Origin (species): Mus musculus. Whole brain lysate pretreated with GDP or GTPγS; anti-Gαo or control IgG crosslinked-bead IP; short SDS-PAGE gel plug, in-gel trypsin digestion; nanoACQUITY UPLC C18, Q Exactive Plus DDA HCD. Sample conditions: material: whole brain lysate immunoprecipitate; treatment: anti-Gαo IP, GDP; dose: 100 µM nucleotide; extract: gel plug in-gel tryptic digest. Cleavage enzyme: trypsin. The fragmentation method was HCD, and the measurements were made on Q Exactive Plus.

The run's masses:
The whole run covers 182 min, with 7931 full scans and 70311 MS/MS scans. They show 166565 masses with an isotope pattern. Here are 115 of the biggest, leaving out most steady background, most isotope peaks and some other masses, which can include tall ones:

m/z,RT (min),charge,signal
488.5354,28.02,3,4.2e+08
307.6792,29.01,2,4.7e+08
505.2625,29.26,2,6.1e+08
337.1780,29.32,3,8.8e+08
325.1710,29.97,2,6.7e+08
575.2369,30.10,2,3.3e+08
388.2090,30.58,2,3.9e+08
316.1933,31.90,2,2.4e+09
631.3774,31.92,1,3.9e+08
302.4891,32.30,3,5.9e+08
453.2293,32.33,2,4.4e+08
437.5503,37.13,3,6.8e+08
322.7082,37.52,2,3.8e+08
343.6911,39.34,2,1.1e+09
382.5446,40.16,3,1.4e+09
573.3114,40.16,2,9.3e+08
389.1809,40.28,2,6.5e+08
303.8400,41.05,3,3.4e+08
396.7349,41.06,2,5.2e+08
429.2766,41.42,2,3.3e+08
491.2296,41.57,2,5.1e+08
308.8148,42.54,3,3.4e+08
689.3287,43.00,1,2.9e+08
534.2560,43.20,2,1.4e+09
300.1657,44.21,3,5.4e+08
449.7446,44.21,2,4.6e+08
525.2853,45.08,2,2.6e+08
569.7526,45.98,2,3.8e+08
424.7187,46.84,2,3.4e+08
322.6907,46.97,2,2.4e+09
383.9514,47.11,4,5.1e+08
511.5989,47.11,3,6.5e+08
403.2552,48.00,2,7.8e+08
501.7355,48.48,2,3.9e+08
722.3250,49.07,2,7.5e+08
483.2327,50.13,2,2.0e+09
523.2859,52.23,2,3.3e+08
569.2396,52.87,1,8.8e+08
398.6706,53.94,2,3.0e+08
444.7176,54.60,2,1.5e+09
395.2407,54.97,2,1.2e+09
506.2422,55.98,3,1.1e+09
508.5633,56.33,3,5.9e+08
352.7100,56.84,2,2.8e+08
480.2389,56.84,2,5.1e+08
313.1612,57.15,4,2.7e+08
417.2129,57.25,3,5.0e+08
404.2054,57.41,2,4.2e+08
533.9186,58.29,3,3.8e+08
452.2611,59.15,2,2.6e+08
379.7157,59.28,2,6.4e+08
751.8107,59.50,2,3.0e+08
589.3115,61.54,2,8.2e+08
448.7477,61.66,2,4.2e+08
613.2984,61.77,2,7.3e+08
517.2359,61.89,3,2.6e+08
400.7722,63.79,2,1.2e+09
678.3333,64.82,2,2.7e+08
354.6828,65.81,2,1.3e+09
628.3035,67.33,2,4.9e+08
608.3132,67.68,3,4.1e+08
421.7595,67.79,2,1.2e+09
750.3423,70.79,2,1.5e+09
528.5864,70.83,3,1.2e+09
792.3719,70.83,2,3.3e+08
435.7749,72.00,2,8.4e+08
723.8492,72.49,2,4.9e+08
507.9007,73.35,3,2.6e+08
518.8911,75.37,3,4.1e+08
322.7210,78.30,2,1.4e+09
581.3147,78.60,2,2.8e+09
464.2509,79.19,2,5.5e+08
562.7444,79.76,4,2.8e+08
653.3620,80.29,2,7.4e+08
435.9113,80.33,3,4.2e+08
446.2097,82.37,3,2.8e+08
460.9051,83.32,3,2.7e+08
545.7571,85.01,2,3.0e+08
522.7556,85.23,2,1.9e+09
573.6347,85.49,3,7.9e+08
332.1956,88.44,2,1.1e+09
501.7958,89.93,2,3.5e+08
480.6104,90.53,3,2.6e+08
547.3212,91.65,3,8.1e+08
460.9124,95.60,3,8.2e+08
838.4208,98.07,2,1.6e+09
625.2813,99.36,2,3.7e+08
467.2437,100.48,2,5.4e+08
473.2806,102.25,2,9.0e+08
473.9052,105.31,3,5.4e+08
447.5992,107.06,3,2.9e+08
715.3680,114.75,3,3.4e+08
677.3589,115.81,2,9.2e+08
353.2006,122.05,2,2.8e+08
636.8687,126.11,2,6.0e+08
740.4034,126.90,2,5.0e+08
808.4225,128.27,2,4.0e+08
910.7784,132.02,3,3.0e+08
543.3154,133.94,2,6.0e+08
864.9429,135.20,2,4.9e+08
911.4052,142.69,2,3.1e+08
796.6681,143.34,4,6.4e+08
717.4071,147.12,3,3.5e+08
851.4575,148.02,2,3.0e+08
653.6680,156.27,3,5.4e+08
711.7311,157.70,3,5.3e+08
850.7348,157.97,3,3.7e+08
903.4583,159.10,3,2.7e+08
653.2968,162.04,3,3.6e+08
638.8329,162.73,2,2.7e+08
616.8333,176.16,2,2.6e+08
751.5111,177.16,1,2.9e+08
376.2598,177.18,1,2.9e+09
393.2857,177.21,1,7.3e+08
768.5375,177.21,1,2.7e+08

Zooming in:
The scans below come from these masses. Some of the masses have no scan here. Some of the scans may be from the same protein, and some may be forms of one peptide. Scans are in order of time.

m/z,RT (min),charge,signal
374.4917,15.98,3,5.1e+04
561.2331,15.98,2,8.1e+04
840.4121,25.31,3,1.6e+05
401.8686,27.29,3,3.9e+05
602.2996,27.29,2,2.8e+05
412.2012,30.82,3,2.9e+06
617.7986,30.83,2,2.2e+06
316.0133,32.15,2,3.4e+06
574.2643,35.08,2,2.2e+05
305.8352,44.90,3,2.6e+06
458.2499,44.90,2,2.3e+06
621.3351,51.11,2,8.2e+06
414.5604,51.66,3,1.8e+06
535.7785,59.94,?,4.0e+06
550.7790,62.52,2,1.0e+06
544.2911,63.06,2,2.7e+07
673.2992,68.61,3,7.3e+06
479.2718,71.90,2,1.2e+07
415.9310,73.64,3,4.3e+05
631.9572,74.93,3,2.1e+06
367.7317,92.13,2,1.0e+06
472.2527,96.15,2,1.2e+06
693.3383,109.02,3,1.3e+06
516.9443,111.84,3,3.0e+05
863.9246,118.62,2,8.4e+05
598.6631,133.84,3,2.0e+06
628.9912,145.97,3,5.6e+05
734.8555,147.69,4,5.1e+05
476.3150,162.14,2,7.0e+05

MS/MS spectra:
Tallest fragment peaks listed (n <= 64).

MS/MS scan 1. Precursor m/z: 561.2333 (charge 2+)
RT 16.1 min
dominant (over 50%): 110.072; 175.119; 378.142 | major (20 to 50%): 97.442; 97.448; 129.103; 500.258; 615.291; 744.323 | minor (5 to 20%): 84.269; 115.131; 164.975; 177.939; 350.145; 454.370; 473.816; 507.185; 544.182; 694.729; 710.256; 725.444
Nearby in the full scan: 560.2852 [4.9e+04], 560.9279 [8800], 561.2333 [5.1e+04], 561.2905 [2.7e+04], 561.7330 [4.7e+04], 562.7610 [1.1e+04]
Assigned peaks: 175.12 is y1 +R | 500.26 is y4 +STH | 615.29 is y5 +D | 744.32 is y6 +E | 378.14 is b3 +(-17.03)-QEH | 507.19 is b4 +E | 350.15 is a3 | 110.07 is immonium H
Leading candidate: (-17.03)-QEHEDSTHR [confident]
From: Serine/threonine-protein kinase MRCK beta (Cdc42bpb, Q7TT50)

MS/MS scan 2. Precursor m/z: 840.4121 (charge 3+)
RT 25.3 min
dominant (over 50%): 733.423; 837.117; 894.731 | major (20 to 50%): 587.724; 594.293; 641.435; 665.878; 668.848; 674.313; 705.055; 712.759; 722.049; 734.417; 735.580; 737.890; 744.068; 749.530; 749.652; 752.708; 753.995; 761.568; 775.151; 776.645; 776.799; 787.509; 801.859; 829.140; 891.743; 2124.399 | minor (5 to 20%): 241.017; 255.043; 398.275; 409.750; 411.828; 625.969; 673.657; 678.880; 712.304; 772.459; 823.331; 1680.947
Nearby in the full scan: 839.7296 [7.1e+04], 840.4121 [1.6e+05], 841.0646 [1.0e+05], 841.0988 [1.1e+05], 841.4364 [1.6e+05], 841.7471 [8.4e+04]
Assigned peaks: no ion series assigned
Leading candidate: no peptide assigned

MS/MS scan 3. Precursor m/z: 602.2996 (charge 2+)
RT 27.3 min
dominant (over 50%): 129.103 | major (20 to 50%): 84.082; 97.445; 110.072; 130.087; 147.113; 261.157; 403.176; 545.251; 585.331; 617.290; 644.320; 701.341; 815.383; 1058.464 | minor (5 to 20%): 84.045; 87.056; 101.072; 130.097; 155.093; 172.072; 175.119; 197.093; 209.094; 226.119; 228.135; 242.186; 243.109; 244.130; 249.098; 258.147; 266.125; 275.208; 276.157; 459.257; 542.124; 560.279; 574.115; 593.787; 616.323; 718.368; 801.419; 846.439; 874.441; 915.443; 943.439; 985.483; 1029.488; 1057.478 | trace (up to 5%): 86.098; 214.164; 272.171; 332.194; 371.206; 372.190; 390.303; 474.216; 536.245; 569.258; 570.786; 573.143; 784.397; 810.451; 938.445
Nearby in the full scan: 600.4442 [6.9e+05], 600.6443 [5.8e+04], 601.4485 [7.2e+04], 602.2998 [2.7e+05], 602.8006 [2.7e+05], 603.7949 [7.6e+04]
Assigned peaks: 147.11 is y1 +K | 261.16 is y2 +N | 560.28 is y5 +GNQ | 801.42 is y8 +AAV | 403.18 is b3 +RMD | 474.22 is b4 +A | 545.25 is b5 +A | 644.32 is b6 +V | 701.34 is b7 +G | 815.38 is b8 +N | 943.44 is b9 +Q | 1057.48 is b10 +N | 129.10 is y1-H2O | 130.09 is y1-NH3 | 244.13 is y2-NH3 | 371.21 is y3-H2O | 372.19 is y3-NH3 | 784.40 is y8-NH3 | 1029.49 is y10-H2O | 616.32 is a6 | 915.44 is a9 | 593.79 is prec-NH3++ | 228.14 is int. AVG | 84.05 is immonium Q-NH3 | 84.08 is immonium K-NH3 | 87.06 is immonium N | 101.07 is immonium Q
Leading candidate: RMDAAVGNQNK [confident]
From: [F-actin]-monooxygenase MICAL3 (Mical3, Q8CJ19)

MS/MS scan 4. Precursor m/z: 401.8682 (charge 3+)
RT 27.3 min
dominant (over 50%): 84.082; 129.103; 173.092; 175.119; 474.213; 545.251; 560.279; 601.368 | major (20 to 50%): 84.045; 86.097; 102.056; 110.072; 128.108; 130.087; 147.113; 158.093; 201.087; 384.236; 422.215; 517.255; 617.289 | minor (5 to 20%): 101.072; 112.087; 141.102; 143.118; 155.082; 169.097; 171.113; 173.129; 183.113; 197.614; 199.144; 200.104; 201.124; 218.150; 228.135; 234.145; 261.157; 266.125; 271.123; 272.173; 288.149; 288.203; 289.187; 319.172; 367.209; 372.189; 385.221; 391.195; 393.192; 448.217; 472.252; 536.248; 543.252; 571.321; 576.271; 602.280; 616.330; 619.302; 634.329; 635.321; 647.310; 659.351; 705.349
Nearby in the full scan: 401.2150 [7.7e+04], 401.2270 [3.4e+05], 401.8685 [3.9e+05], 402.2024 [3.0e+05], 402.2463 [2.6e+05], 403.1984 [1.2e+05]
Same neutral mass as scan 3, in a different charge state and at about the same time. Shared peaks include that scan's b4, b5, y1, y2 and y5.
Assigned peaks: 147.11 is y1 +K | 261.16 is y2 +N | 560.28 is y5 +GNQ | 659.35 is y6 +V | 288.15 is b2 +RM | 474.21 is b4 +DA | 545.25 is b5 +A | 129.10 is y1-H2O | 130.09 is y1-NH3 | 372.19 is y3-NH3 | 543.25 is y5-NH3 | 271.12 is b2-NH3 | 517.26 is a5 | 228.14 is int. AVG | 84.05 is immonium Q-NH3 | 84.08 is immonium K-NH3 | 101.07 is immonium Q | 112.09 is immonium R-NH3
Leading candidate: RMDAAVGNQNK [confident]
From: [F-actin]-monooxygenase MICAL3 (Mical3, Q8CJ19)

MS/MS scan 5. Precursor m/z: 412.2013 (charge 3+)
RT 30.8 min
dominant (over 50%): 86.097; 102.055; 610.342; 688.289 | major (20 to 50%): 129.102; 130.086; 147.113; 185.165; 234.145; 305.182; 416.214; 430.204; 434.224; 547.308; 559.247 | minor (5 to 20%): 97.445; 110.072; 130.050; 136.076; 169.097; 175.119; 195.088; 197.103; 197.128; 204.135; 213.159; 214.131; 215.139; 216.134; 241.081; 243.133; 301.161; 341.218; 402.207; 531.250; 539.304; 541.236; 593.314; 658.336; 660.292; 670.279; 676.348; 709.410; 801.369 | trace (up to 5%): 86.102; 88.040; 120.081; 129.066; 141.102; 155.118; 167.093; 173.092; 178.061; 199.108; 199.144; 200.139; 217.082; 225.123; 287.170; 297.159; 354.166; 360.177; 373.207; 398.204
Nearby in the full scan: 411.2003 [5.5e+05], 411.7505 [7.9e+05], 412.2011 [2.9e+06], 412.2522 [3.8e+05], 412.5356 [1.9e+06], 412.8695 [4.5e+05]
Assigned peaks: 147.11 is y1 +K | 234.15 is y2 +S | 305.18 is y3 +A | 434.22 is y4 +E | 547.31 is y5 +L | 676.35 is y6 +E | 214.13 is b2 +GR | 301.16 is b3 +S | 430.20 is b4 +E | 559.25 is b5 +E | 688.29 is b6 +E | 801.37 is b7 +L | 129.10 is y1-H2O | 130.09 is y1-NH3 | 216.13 is y2-H2O | 287.17 is y3-H2O | 416.21 is y4-H2O | 658.34 is y6-H2O | 197.10 is b2-NH3 | 541.24 is b5-H2O | 670.28 is b6-H2O | 402.21 is a4 | 531.25 is a5 | 660.29 is a6 | 215.14 is int. EL-CO | 217.08 is int. SE | 225.12 is int. EL-H2O | 243.13 is int. EL | 86.10 is immonium L/I | 102.06 is immonium E
Leading candidate: GRSEEELEASK [confident]
From: [F-actin]-monooxygenase MICAL3 (Mical3, Q8CJ19)

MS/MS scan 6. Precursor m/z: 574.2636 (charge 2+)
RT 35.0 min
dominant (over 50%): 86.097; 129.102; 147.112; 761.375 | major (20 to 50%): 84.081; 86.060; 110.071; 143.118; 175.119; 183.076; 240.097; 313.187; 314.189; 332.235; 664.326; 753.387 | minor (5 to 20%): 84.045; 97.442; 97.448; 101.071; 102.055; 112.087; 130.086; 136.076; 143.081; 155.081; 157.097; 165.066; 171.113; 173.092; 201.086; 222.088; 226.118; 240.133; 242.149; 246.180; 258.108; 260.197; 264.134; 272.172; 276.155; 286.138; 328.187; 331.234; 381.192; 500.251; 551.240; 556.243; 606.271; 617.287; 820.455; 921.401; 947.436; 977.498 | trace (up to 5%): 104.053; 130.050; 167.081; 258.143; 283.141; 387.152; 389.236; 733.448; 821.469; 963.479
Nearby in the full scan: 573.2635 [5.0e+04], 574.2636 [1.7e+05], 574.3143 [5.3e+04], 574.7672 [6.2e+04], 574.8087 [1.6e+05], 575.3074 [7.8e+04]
Assigned peaks: 175.12 is y1 +R | 664.33 is y6 | 761.38 is y7 +P | 381.19 is y7++ | 947.44 is y9 +GE | 201.09 is b2 +(+42.01)-AS | 258.11 is b3 +G | 387.15 is b4 +E | 183.08 is b2-H2O | 240.10 is b3-H2O | 86.06 is a1 | 173.09 is a2 | 84.05 is immonium E-H2O | 102.06 is immonium E | 112.09 is immonium R-NH3
Leading candidate: (+42.01)-ASGEPSVESSR [leaning]
From: Dihydropyrimidinase-related protein 2 (Dpysl2, A0AAQ4VMY7), if the peptide is right

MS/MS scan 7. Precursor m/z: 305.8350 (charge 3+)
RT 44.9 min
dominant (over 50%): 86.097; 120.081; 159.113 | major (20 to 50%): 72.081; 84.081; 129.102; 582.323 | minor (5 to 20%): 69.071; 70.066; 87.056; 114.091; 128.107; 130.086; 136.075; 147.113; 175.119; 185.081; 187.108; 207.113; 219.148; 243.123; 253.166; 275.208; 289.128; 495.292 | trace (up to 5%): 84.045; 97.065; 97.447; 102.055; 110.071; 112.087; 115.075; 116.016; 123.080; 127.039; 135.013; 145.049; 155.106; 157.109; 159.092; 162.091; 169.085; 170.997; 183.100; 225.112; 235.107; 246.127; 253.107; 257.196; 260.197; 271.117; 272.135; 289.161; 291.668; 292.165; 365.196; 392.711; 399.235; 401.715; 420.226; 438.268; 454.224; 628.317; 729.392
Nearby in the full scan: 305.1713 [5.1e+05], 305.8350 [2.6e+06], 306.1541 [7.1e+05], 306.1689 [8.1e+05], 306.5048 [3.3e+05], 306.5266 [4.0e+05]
Assigned peaks: 147.11 is y1 +K | 275.21 is y2 +K | 438.27 is y3 +Y | 495.29 is y4 +G | 582.32 is y5 +S | 291.67 is y5++ | 729.39 is y6 +F | 365.20 is y6++ | 187.11 is b2 +SV | 129.10 is y1-H2O | 130.09 is y1-NH3 | 257.20 is y2-H2O | 159.11 is a2 | 207.11 is int. FS-CO | 235.11 is int. FS | 292.17 is int. YK | 72.08 is immonium V | 84.08 is immonium K-NH3 | 120.08 is immonium F | 136.08 is immonium Y
Leading candidate: SVFSGYKK [confident]
From: [F-actin]-monooxygenase MICAL3 (Mical3, Q8CJ19)

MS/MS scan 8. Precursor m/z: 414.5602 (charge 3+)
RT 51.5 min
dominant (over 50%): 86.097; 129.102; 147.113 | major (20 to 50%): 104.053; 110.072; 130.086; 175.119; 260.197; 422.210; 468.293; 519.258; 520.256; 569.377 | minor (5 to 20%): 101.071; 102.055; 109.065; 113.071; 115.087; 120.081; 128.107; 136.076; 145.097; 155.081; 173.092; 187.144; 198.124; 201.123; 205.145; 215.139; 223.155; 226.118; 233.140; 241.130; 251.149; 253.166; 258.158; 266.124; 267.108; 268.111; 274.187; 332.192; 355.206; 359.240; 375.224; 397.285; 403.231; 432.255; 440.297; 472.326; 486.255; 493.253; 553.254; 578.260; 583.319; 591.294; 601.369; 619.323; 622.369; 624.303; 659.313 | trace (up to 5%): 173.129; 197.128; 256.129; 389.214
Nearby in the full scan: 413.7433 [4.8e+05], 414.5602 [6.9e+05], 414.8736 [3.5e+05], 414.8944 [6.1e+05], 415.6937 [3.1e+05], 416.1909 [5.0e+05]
Assigned peaks: 147.11 is y1 +K | 422.21 is y4 +SGM | 519.26 is y5 +P | 258.16 is b2 +TR | 355.21 is b3 +P | 468.29 is b4 +L | 622.37 is b6 +PG | 129.10 is y1-H2O | 130.09 is y1-NH3 | 659.31 is y7-H2O | 241.13 is b2-NH3 | 440.30 is a4 | 256.13 is int. PGT | 86.10 is immonium L/I | 104.05 is immonium M
Leading candidate: TRPLPGTPSGMK [confident]
From: Cytospin-B (Specc1, Q5SXY1)

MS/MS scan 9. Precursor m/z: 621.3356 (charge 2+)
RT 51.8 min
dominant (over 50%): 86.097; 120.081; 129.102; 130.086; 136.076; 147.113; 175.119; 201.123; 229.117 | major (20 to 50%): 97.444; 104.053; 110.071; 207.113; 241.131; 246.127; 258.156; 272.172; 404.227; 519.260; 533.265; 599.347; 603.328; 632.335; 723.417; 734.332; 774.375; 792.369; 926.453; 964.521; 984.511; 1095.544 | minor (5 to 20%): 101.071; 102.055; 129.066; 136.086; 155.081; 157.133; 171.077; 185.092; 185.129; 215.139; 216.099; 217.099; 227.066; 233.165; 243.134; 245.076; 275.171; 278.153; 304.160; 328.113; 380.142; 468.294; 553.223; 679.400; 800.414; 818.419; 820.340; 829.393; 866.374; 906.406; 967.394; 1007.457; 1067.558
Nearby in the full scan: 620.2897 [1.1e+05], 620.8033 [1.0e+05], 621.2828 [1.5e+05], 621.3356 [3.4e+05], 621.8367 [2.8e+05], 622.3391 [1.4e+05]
The same neutral mass as scan 8, in a different charge state and at about the same time. Shared peaks include that scan's b2, b4, y1 and y5.
Assigned peaks: 147.11 is y1 +K | 278.15 is y2 +M | 519.26 is y5 +PSG | 774.38 is y8 +PGT | 984.51 is y10 +PL | 258.16 is b2 +TR | 468.29 is b4 +PL | 723.42 is b7 +PGT | 964.52 is b10 +PSG | 1095.54 is b11 +M | 129.10 is y1-H2O | 130.09 is y1-NH3 | 241.13 is b2-NH3 | 86.10 is immonium L/I | 104.05 is immonium M
Leading candidate: TRPLPGTPSGMK [fairly confident]
From: Cytospin-B (Specc1, Q5SXY1)

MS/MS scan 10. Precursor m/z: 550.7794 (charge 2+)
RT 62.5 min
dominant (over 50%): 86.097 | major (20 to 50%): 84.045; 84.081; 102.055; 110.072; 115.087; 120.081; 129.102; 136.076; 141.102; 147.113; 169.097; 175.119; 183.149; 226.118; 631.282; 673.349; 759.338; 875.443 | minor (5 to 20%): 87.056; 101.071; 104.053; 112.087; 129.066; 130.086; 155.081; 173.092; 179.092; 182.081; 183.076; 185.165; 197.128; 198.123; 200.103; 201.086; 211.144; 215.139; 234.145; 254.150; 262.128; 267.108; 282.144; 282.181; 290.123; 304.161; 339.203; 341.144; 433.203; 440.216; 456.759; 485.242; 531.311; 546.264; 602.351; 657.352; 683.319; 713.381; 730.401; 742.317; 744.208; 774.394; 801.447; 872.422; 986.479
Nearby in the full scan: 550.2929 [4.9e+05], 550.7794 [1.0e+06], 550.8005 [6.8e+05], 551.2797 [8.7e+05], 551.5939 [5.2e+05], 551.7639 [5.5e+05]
Assigned peaks: 147.11 is y1 +K | 234.15 is y2 +S | 673.35 is y6 | 774.39 is y7 +T | 875.44 is y8 +T | 226.12 is b2 +PQ | 129.10 is y1-H2O | 130.09 is y1-NH3 | 986.48 is y9-NH3 | 198.12 is a2 | 84.05 is immonium E-H2O | 84.08 is immonium K-NH3 | 87.06 is immonium N | 101.07 is immonium Q | 102.06 is immonium E
Leading candidate: PQTTPENVSK [fairly confident]
From: [F-actin]-monooxygenase MICAL3 (Mical3, Q8CJ19)

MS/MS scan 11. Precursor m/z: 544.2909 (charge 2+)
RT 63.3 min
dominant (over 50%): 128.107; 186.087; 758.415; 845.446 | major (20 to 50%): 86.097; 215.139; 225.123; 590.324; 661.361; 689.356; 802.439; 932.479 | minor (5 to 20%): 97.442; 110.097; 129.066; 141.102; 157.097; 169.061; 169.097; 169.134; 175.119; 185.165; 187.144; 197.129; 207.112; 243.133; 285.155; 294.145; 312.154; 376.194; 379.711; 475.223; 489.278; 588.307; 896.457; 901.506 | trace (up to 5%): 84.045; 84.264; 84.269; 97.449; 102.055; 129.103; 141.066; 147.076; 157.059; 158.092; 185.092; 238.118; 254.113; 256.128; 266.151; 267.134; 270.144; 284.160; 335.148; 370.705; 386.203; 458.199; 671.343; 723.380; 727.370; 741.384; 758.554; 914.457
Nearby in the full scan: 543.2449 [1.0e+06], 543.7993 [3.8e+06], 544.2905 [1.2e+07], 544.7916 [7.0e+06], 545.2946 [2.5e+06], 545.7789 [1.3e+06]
Assigned peaks: no ion series assigned
Leading candidate: unidentified

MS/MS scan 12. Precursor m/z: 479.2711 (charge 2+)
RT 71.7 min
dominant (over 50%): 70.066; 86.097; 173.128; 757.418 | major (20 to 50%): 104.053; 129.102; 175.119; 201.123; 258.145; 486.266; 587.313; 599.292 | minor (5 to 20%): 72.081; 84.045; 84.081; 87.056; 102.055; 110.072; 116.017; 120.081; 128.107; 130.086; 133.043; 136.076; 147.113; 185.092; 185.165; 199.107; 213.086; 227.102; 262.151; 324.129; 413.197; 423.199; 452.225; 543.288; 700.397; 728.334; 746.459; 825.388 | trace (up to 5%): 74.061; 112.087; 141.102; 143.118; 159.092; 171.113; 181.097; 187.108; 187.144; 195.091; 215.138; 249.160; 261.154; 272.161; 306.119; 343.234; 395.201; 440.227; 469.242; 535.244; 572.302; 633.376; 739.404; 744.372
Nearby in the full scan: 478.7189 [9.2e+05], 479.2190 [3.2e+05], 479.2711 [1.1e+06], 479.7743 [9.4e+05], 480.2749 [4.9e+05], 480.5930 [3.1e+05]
Assigned peaks: 175.12 is y1 +R | 486.27 is y4 +PVD | 587.31 is y5 +T | 700.40 is y6 +L | 757.42 is y7 +G | 201.12 is b2 +SL | 258.15 is b3 +G | 469.24 is y4-NH3 | 739.40 is y7-H2O | 173.13 is a2 | 143.12 is int. LG-CO | 171.11 is int. LG | 181.10 is int. TP-H2O | 187.14 is int. LT-CO | 199.11 is int. TP | 215.14 is int. LT | 272.16 is int. GLT | 70.07 is immonium P | 72.08 is immonium V | 74.06 is immonium T | 86.10 is immonium L/I | 112.09 is immonium R-NH3
Leading candidate: SLGLTPVDR [confident]
From: [F-actin]-monooxygenase MICAL3 (Mical3, Q8CJ19)

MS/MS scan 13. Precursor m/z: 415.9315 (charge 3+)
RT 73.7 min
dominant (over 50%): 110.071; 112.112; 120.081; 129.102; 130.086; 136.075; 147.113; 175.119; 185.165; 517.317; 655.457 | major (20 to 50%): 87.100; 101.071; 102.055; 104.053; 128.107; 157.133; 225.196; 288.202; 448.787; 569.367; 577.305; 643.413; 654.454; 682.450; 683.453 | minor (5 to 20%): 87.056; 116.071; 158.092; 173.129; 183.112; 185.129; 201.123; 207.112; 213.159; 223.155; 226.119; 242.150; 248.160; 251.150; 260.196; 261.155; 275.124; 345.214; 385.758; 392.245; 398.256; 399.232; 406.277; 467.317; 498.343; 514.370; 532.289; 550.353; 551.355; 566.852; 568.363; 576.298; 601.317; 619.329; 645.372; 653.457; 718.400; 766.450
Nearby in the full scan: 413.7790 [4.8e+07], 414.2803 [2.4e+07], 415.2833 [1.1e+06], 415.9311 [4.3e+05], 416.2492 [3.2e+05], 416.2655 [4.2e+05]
Assigned peaks: 175.12 is y1 +R | 288.20 is y2 +L | 498.34 is y4 +PI | 392.25 is y6++ +ER | 448.79 is y7++ +I | 517.32 is y8++ +H | 345.21 is y8+++ | 566.85 is y9++ +V | 213.16 is b2 +LV | 158.09 is y1-NH3 | 766.45 is y6-NH3 | 185.17 is a2 | 399.23 is int. IER | 102.06 is immonium E | 110.07 is immonium H
Leading candidate: LVHIERPILR [confident]
From: Aspartyl aminopeptidase (Dnpep, Q9Z2W0)

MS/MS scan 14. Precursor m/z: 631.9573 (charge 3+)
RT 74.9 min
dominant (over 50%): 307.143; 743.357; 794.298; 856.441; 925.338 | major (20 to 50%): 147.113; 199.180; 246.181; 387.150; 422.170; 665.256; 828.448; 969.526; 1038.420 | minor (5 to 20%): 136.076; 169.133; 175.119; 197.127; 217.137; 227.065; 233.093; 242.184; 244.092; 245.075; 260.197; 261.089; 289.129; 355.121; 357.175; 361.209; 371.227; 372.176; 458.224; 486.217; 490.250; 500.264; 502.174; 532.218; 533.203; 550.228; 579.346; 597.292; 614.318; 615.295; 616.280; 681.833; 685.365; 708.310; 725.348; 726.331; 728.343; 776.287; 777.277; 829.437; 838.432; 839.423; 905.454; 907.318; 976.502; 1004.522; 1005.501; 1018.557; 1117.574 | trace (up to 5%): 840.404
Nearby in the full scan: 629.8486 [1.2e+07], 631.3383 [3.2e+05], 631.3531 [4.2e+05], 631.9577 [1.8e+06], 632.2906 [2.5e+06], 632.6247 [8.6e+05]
Assigned peaks: no ion series assigned
Leading candidate: unknown

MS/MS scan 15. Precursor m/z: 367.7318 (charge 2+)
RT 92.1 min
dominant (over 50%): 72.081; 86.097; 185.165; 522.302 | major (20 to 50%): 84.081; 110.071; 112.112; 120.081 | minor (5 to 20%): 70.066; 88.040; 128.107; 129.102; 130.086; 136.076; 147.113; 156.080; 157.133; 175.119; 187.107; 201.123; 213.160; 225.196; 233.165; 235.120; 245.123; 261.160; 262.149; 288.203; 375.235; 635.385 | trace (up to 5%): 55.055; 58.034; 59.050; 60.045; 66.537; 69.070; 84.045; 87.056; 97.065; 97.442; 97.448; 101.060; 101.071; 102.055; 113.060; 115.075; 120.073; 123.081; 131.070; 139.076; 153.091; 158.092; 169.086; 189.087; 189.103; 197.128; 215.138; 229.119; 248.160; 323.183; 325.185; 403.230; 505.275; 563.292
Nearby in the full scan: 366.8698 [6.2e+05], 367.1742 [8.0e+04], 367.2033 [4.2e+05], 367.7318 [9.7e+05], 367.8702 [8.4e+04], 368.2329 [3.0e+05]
Assigned peaks: no ion series assigned
Leading candidate: no confident match

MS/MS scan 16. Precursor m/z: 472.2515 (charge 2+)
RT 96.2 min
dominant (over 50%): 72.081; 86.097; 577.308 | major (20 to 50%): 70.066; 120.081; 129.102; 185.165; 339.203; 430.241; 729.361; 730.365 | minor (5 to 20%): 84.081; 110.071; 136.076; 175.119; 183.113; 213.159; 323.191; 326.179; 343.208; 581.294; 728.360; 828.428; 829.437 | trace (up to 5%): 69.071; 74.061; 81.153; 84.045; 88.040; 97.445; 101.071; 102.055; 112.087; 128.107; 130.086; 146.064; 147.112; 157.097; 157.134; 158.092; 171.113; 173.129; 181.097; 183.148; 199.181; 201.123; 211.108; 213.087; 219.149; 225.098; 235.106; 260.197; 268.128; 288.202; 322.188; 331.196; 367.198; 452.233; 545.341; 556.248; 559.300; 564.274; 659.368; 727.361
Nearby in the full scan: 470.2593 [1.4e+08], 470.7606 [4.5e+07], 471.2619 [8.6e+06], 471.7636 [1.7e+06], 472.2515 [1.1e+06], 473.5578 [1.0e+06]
Assigned peaks: 175.12 is y1 +R | 343.21 is y3 +PA | 430.24 is y4 +S | 577.31 is y5 +F | 211.11 is b2 +(-17.03)-QV | 268.13 is b3 +G | 367.20 is b4 +V | 158.09 is y1-NH3 | 326.18 is y3-NH3 | 559.30 is y5-H2O | 84.05 is a1 | 183.11 is a2 | 339.20 is a4 | 70.07 is immonium P | 72.08 is immonium V | 101.07 is immonium Q | 112.09 is immonium R-NH3 | 120.08 is immonium F
Leading candidate: (-17.03)-QVGVFSPAR [confident]
From: [F-actin]-monooxygenase MICAL3 (Mical3, Q8CJ19)

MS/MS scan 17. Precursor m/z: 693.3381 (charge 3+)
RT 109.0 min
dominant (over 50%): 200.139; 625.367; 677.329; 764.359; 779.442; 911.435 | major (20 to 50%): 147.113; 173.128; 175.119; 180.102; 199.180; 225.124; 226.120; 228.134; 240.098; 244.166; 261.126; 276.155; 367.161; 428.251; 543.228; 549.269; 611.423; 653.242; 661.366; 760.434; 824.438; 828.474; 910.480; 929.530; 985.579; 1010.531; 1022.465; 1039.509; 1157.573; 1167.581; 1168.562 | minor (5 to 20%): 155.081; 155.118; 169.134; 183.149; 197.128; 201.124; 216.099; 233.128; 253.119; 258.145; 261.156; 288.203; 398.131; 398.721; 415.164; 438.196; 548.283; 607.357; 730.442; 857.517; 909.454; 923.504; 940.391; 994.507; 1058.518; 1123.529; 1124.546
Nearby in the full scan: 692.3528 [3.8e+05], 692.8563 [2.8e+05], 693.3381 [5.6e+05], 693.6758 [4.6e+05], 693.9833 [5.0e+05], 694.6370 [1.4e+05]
Assigned peaks: 147.11 is y1 +K | 276.16 is y2 +E | 549.27 is y4 +C(+57.02)L | 677.33 is y6 +GA | 764.36 is y7 +S | 911.44 is y8 +F | 625.37 is b6 | 779.44 is b8 +PG | 910.48 is b9 +M | 1167.58 is b11 +EQ | 258.15 is y2-H2O | 1022.47 is y9-NH3 | 607.36 is b6-H2O | 1039.51 is prec++ | 216.10 is int. SGA | 415.16 is int. PGME
Leading candidate: KPQASLPGMEQFSGAC(+57.02)LEK [confident]
From: Actin cross-linking family 7 (Macf1, B1ARU4)

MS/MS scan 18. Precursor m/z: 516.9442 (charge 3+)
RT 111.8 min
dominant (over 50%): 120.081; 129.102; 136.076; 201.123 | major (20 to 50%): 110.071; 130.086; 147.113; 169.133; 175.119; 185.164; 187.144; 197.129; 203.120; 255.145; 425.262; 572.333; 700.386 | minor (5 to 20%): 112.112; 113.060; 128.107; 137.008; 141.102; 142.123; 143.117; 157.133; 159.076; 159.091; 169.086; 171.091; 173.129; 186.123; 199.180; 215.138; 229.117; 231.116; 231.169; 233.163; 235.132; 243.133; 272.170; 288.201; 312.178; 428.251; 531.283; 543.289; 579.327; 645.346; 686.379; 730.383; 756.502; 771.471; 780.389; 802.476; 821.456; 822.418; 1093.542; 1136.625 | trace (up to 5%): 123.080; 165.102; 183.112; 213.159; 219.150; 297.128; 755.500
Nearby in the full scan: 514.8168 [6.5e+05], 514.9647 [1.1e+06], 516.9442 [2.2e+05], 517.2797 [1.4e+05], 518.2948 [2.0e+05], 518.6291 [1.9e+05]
Assigned peaks: 175.12 is y1 +R | 312.18 is y2 +H | 425.26 is y3 +L | 572.33 is y4 +F | 700.39 is y6 +GA | 1093.54 is y9 +ETY | 229.12 is b2 +DI | 686.38 is b6 | 201.12 is a2 | 185.16 is int. IV-CO | 213.16 is int. IV | 110.07 is immonium H | 120.08 is immonium F | 136.08 is immonium Y
Leading candidate: DIVKETYGAFLHR [confident]
From: Exocyst complex component 7 (Exoc7, O35250)

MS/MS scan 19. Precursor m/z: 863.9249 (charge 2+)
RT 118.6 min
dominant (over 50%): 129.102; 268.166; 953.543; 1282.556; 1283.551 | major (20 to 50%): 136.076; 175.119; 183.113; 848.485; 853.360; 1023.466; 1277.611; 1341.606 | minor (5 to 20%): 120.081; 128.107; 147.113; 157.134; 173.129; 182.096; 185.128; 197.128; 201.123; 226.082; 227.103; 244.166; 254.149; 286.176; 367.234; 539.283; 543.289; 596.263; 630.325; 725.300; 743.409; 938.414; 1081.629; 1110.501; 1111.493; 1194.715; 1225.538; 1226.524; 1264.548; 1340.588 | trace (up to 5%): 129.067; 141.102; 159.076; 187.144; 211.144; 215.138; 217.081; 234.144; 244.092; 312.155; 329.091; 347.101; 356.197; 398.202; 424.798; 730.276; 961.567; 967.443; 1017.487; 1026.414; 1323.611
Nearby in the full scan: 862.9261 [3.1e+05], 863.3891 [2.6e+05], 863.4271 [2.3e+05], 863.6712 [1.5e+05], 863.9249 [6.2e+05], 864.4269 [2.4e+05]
Assigned peaks: no ion series assigned
Leading candidate: unidentified

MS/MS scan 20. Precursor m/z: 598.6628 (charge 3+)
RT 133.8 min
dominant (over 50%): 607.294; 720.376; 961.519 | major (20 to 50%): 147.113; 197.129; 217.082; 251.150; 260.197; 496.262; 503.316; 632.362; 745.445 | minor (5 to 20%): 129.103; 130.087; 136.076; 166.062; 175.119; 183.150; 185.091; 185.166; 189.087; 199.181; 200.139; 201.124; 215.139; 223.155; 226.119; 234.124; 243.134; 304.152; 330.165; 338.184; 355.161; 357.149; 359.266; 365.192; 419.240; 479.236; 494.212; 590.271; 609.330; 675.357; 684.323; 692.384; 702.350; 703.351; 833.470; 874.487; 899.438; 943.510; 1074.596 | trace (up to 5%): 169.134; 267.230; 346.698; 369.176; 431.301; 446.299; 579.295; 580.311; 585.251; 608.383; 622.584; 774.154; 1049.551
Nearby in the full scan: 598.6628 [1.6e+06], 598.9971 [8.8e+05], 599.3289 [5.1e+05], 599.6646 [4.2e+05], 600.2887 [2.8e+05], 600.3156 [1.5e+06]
Assigned peaks: 147.11 is y1 +K | 260.20 is y2 +I | 359.27 is y3 +V | 446.30 is y4 +S | 503.32 is y5 +G | 632.36 is y6 +E | 745.45 is y7 +L | 874.49 is y8 +E | 961.52 is y9 +S | 1074.60 is y10 +I | 251.15 is b2 +LH | 365.19 is b3 +N | 479.24 is b4 +N | 607.29 is b5 +Q | 304.15 is b5++ | 720.38 is b6 +L | 833.47 is b7 +I | 129.10 is y1-H2O | 130.09 is y1-NH3 | 215.14 is y4-NH3++ | 943.51 is y9-H2O | 590.27 is b5-NH3 | 703.35 is b6-NH3 | 223.16 is a2 | 692.38 is a6 | 189.09 is int. SE-CO | 201.12 is int. IS | 217.08 is int. SE | 243.13 is int. EL | 330.17 is int. ISE | 357.15 is int. NNQ | 494.21 is int. HNNQ
Leading candidate: LHNNQLISELEGSVIK [confident]
From: Cytospin-B (Specc1, Q5SXY1)

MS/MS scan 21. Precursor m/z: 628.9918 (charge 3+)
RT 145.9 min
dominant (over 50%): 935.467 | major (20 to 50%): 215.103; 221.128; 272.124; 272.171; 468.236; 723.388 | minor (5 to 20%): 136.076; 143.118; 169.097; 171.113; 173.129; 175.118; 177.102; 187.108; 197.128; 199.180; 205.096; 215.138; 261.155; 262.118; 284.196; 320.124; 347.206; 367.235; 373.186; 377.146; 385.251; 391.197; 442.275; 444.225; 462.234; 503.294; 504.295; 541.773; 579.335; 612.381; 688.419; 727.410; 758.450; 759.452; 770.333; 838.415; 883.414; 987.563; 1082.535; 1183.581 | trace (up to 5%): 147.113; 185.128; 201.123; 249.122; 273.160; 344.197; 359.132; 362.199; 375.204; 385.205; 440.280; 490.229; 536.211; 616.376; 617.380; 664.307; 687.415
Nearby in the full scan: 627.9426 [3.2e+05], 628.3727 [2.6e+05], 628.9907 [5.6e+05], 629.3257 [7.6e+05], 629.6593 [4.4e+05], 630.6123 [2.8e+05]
Assigned peaks: 175.12 is y1 +R | 272.17 is y2 +P | 385.25 is y3 +I | 442.28 is y4 +G | 579.34 is y5 +H | 723.39 is y7 +GS | 362.20 is y7++ | 838.42 is y8 +D | 935.47 is y9 +P | 468.24 is y9++ | 1082.54 is y10 +F | 541.77 is y10++ | 1183.58 is y11 +T | 215.10 is b2 +VD | 272.12 is b3 +G | 187.11 is a2 | 143.12 is int. GL-CO | 171.11 is int. GL | 177.10 is int. GF-CO | 197.13 is int. LT-H2O | 205.10 is int. GF | 215.14 is int. LT | 221.13 is int. TF-CO | 249.12 is int. TF | 262.12 is int. GFG | 284.20 is int. GLL | 320.12 is int. DGF | 375.20 is int. GFGL | 377.15 is int. DGFG
Leading candidate: VDGFGLLTFPDGSHGIPR [confident]
From: MORN repeat-containing protein 4 (Morn4, Q6PGF2)

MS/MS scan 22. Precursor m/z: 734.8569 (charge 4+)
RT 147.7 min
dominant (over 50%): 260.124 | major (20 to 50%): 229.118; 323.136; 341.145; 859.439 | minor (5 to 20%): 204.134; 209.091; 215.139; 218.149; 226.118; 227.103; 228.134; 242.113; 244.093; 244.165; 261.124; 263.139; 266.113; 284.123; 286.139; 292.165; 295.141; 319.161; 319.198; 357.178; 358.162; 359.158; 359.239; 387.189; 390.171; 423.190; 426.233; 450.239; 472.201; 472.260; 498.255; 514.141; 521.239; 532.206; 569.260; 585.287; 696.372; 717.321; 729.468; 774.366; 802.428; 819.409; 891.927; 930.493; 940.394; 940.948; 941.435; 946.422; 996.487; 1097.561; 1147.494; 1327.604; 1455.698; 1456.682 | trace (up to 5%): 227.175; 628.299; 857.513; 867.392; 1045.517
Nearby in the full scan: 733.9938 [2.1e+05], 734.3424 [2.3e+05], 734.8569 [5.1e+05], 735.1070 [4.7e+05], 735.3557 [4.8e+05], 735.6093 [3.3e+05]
Assigned peaks: 218.15 is y2 +AK | 319.20 is y3 +T | 450.24 is y4 +M | 696.37 is y6 +FV | 859.44 is y7 +Y | 996.49 is y8 +H | 1097.56 is y9 +T | 1327.60 is y11 +DD | 1455.70 is y12 +K | 940.95 is y15++ +VYY | 359.16 is b4 | 1045.52 is y17-H2O++ | 284.12 is b3-H2O | 341.15 is b4-H2O | 569.26 is b6-H2O | 286.14 is int. GID | 357.18 is int. LEN | 358.16 is int. DLE | 387.19 is int. TGID | 472.20 is int. DLEN
Leading candidate: EATGIDLENIVYYKDDTHYFVMTAK [fairly confident]
From: [F-actin]-monooxygenase MICAL3 (Mical3, Q8CJ19)

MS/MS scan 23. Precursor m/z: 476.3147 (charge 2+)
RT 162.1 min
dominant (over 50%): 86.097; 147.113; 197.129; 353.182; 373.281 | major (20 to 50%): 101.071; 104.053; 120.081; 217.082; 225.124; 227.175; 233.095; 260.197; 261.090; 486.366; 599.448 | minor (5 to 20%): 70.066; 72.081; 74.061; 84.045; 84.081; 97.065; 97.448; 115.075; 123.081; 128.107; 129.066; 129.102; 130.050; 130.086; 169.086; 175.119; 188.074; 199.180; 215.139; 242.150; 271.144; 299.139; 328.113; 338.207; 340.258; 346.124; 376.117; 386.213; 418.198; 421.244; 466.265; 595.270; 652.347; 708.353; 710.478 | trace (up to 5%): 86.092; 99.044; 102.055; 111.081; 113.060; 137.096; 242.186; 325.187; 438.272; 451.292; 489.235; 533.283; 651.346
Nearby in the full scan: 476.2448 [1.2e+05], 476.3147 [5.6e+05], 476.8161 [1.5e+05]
Assigned peaks: 147.11 is y1 +K | 260.20 is y2 +L | 373.28 is y3 +L | 486.37 is y4 +I | 599.45 is y5 +L | 225.12 is b2 +(-17.03)-QL | 353.18 is b3 +Q | 466.27 is b4 +L | 129.10 is y1-H2O | 130.09 is y1-NH3 | 242.19 is y2-H2O | 710.48 is y6-NH3 | 84.05 is a1 | 197.13 is a2 | 325.19 is a3 | 438.27 is a4 | 199.18 is int. LI-CO | 227.18 is int. LI | 242.15 is int. LQ | 340.26 is int. LIL | 84.08 is immonium K-NH3 | 86.10 is immonium L/I | 101.07 is immonium Q
Leading candidate: (-17.03)-QLQLILLK [confident]
From: [F-actin]-monooxygenase MICAL3 (Mical3, Q8CJ19) (or a close relative)

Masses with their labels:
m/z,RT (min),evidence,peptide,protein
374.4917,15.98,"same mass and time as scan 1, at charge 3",(-17.03)-QEHEDSTHR,Cdc42bpb
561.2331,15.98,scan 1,(-17.03)-QEHEDSTHR,Cdc42bpb
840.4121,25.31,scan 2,no label,-
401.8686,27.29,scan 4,RMDAAVGNQNK,Mical3
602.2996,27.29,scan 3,RMDAAVGNQNK,Mical3
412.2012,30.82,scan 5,GRSEEELEASK,Mical3
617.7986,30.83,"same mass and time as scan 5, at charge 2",GRSEEELEASK,Mical3
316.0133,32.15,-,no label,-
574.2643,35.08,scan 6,(+42.01)-ASGEPSVESSR (uncertain),"Dpysl2, if the peptide is right"
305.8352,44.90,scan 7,SVFSGYKK,Mical3
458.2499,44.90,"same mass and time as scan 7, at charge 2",SVFSGYKK,Mical3
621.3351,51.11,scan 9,TRPLPGTPSGMK,Specc1
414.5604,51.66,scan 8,TRPLPGTPSGMK,Specc1
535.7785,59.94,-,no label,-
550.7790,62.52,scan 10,PQTTPENVSK,Mical3
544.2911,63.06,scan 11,no label,-
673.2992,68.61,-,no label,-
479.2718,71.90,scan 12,SLGLTPVDR,Mical3
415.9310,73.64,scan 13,LVHIERPILR,Dnpep
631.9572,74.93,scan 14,no label,-
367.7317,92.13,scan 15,no label,-
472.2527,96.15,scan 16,(-17.03)-QVGVFSPAR,Mical3
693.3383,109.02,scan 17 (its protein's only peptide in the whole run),KPQASLPGMEQFSGAC(+57.02)LEK,Macf1 (rests on one peptide)
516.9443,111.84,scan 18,DIVKETYGAFLHR,Exoc7
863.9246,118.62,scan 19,no label,-
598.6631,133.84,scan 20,LHNNQLISELEGSVIK,Specc1
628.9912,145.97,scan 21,VDGFGLLTFPDGSHGIPR,Morn4
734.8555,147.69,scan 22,EATGIDLENIVYYKDDTHYFVMTAK,Mical3
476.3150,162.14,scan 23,(-17.03)-QLQLILLK,Mical3 (or a close relative)

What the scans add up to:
- Scans 3, 4, 5, 7, 10, 12, 16, 22 and 23: 8 peptides of [F-actin]-monooxygenase MICAL3 (Mical3, Q8CJ19). These scans cover residues 161-168, 280-304, 449-458, 711-721, 975-985, 1162-1170, 1335-1343 and 1733-1740 of its 1993 residues. 1 of the peptides could also come from a close relative.
- Scans 8, 9 and 20: 2 peptides of Cytospin-B (Specc1, Q5SXY1). These scans cover residues 22-33 and 680-695 of its 1067 residues.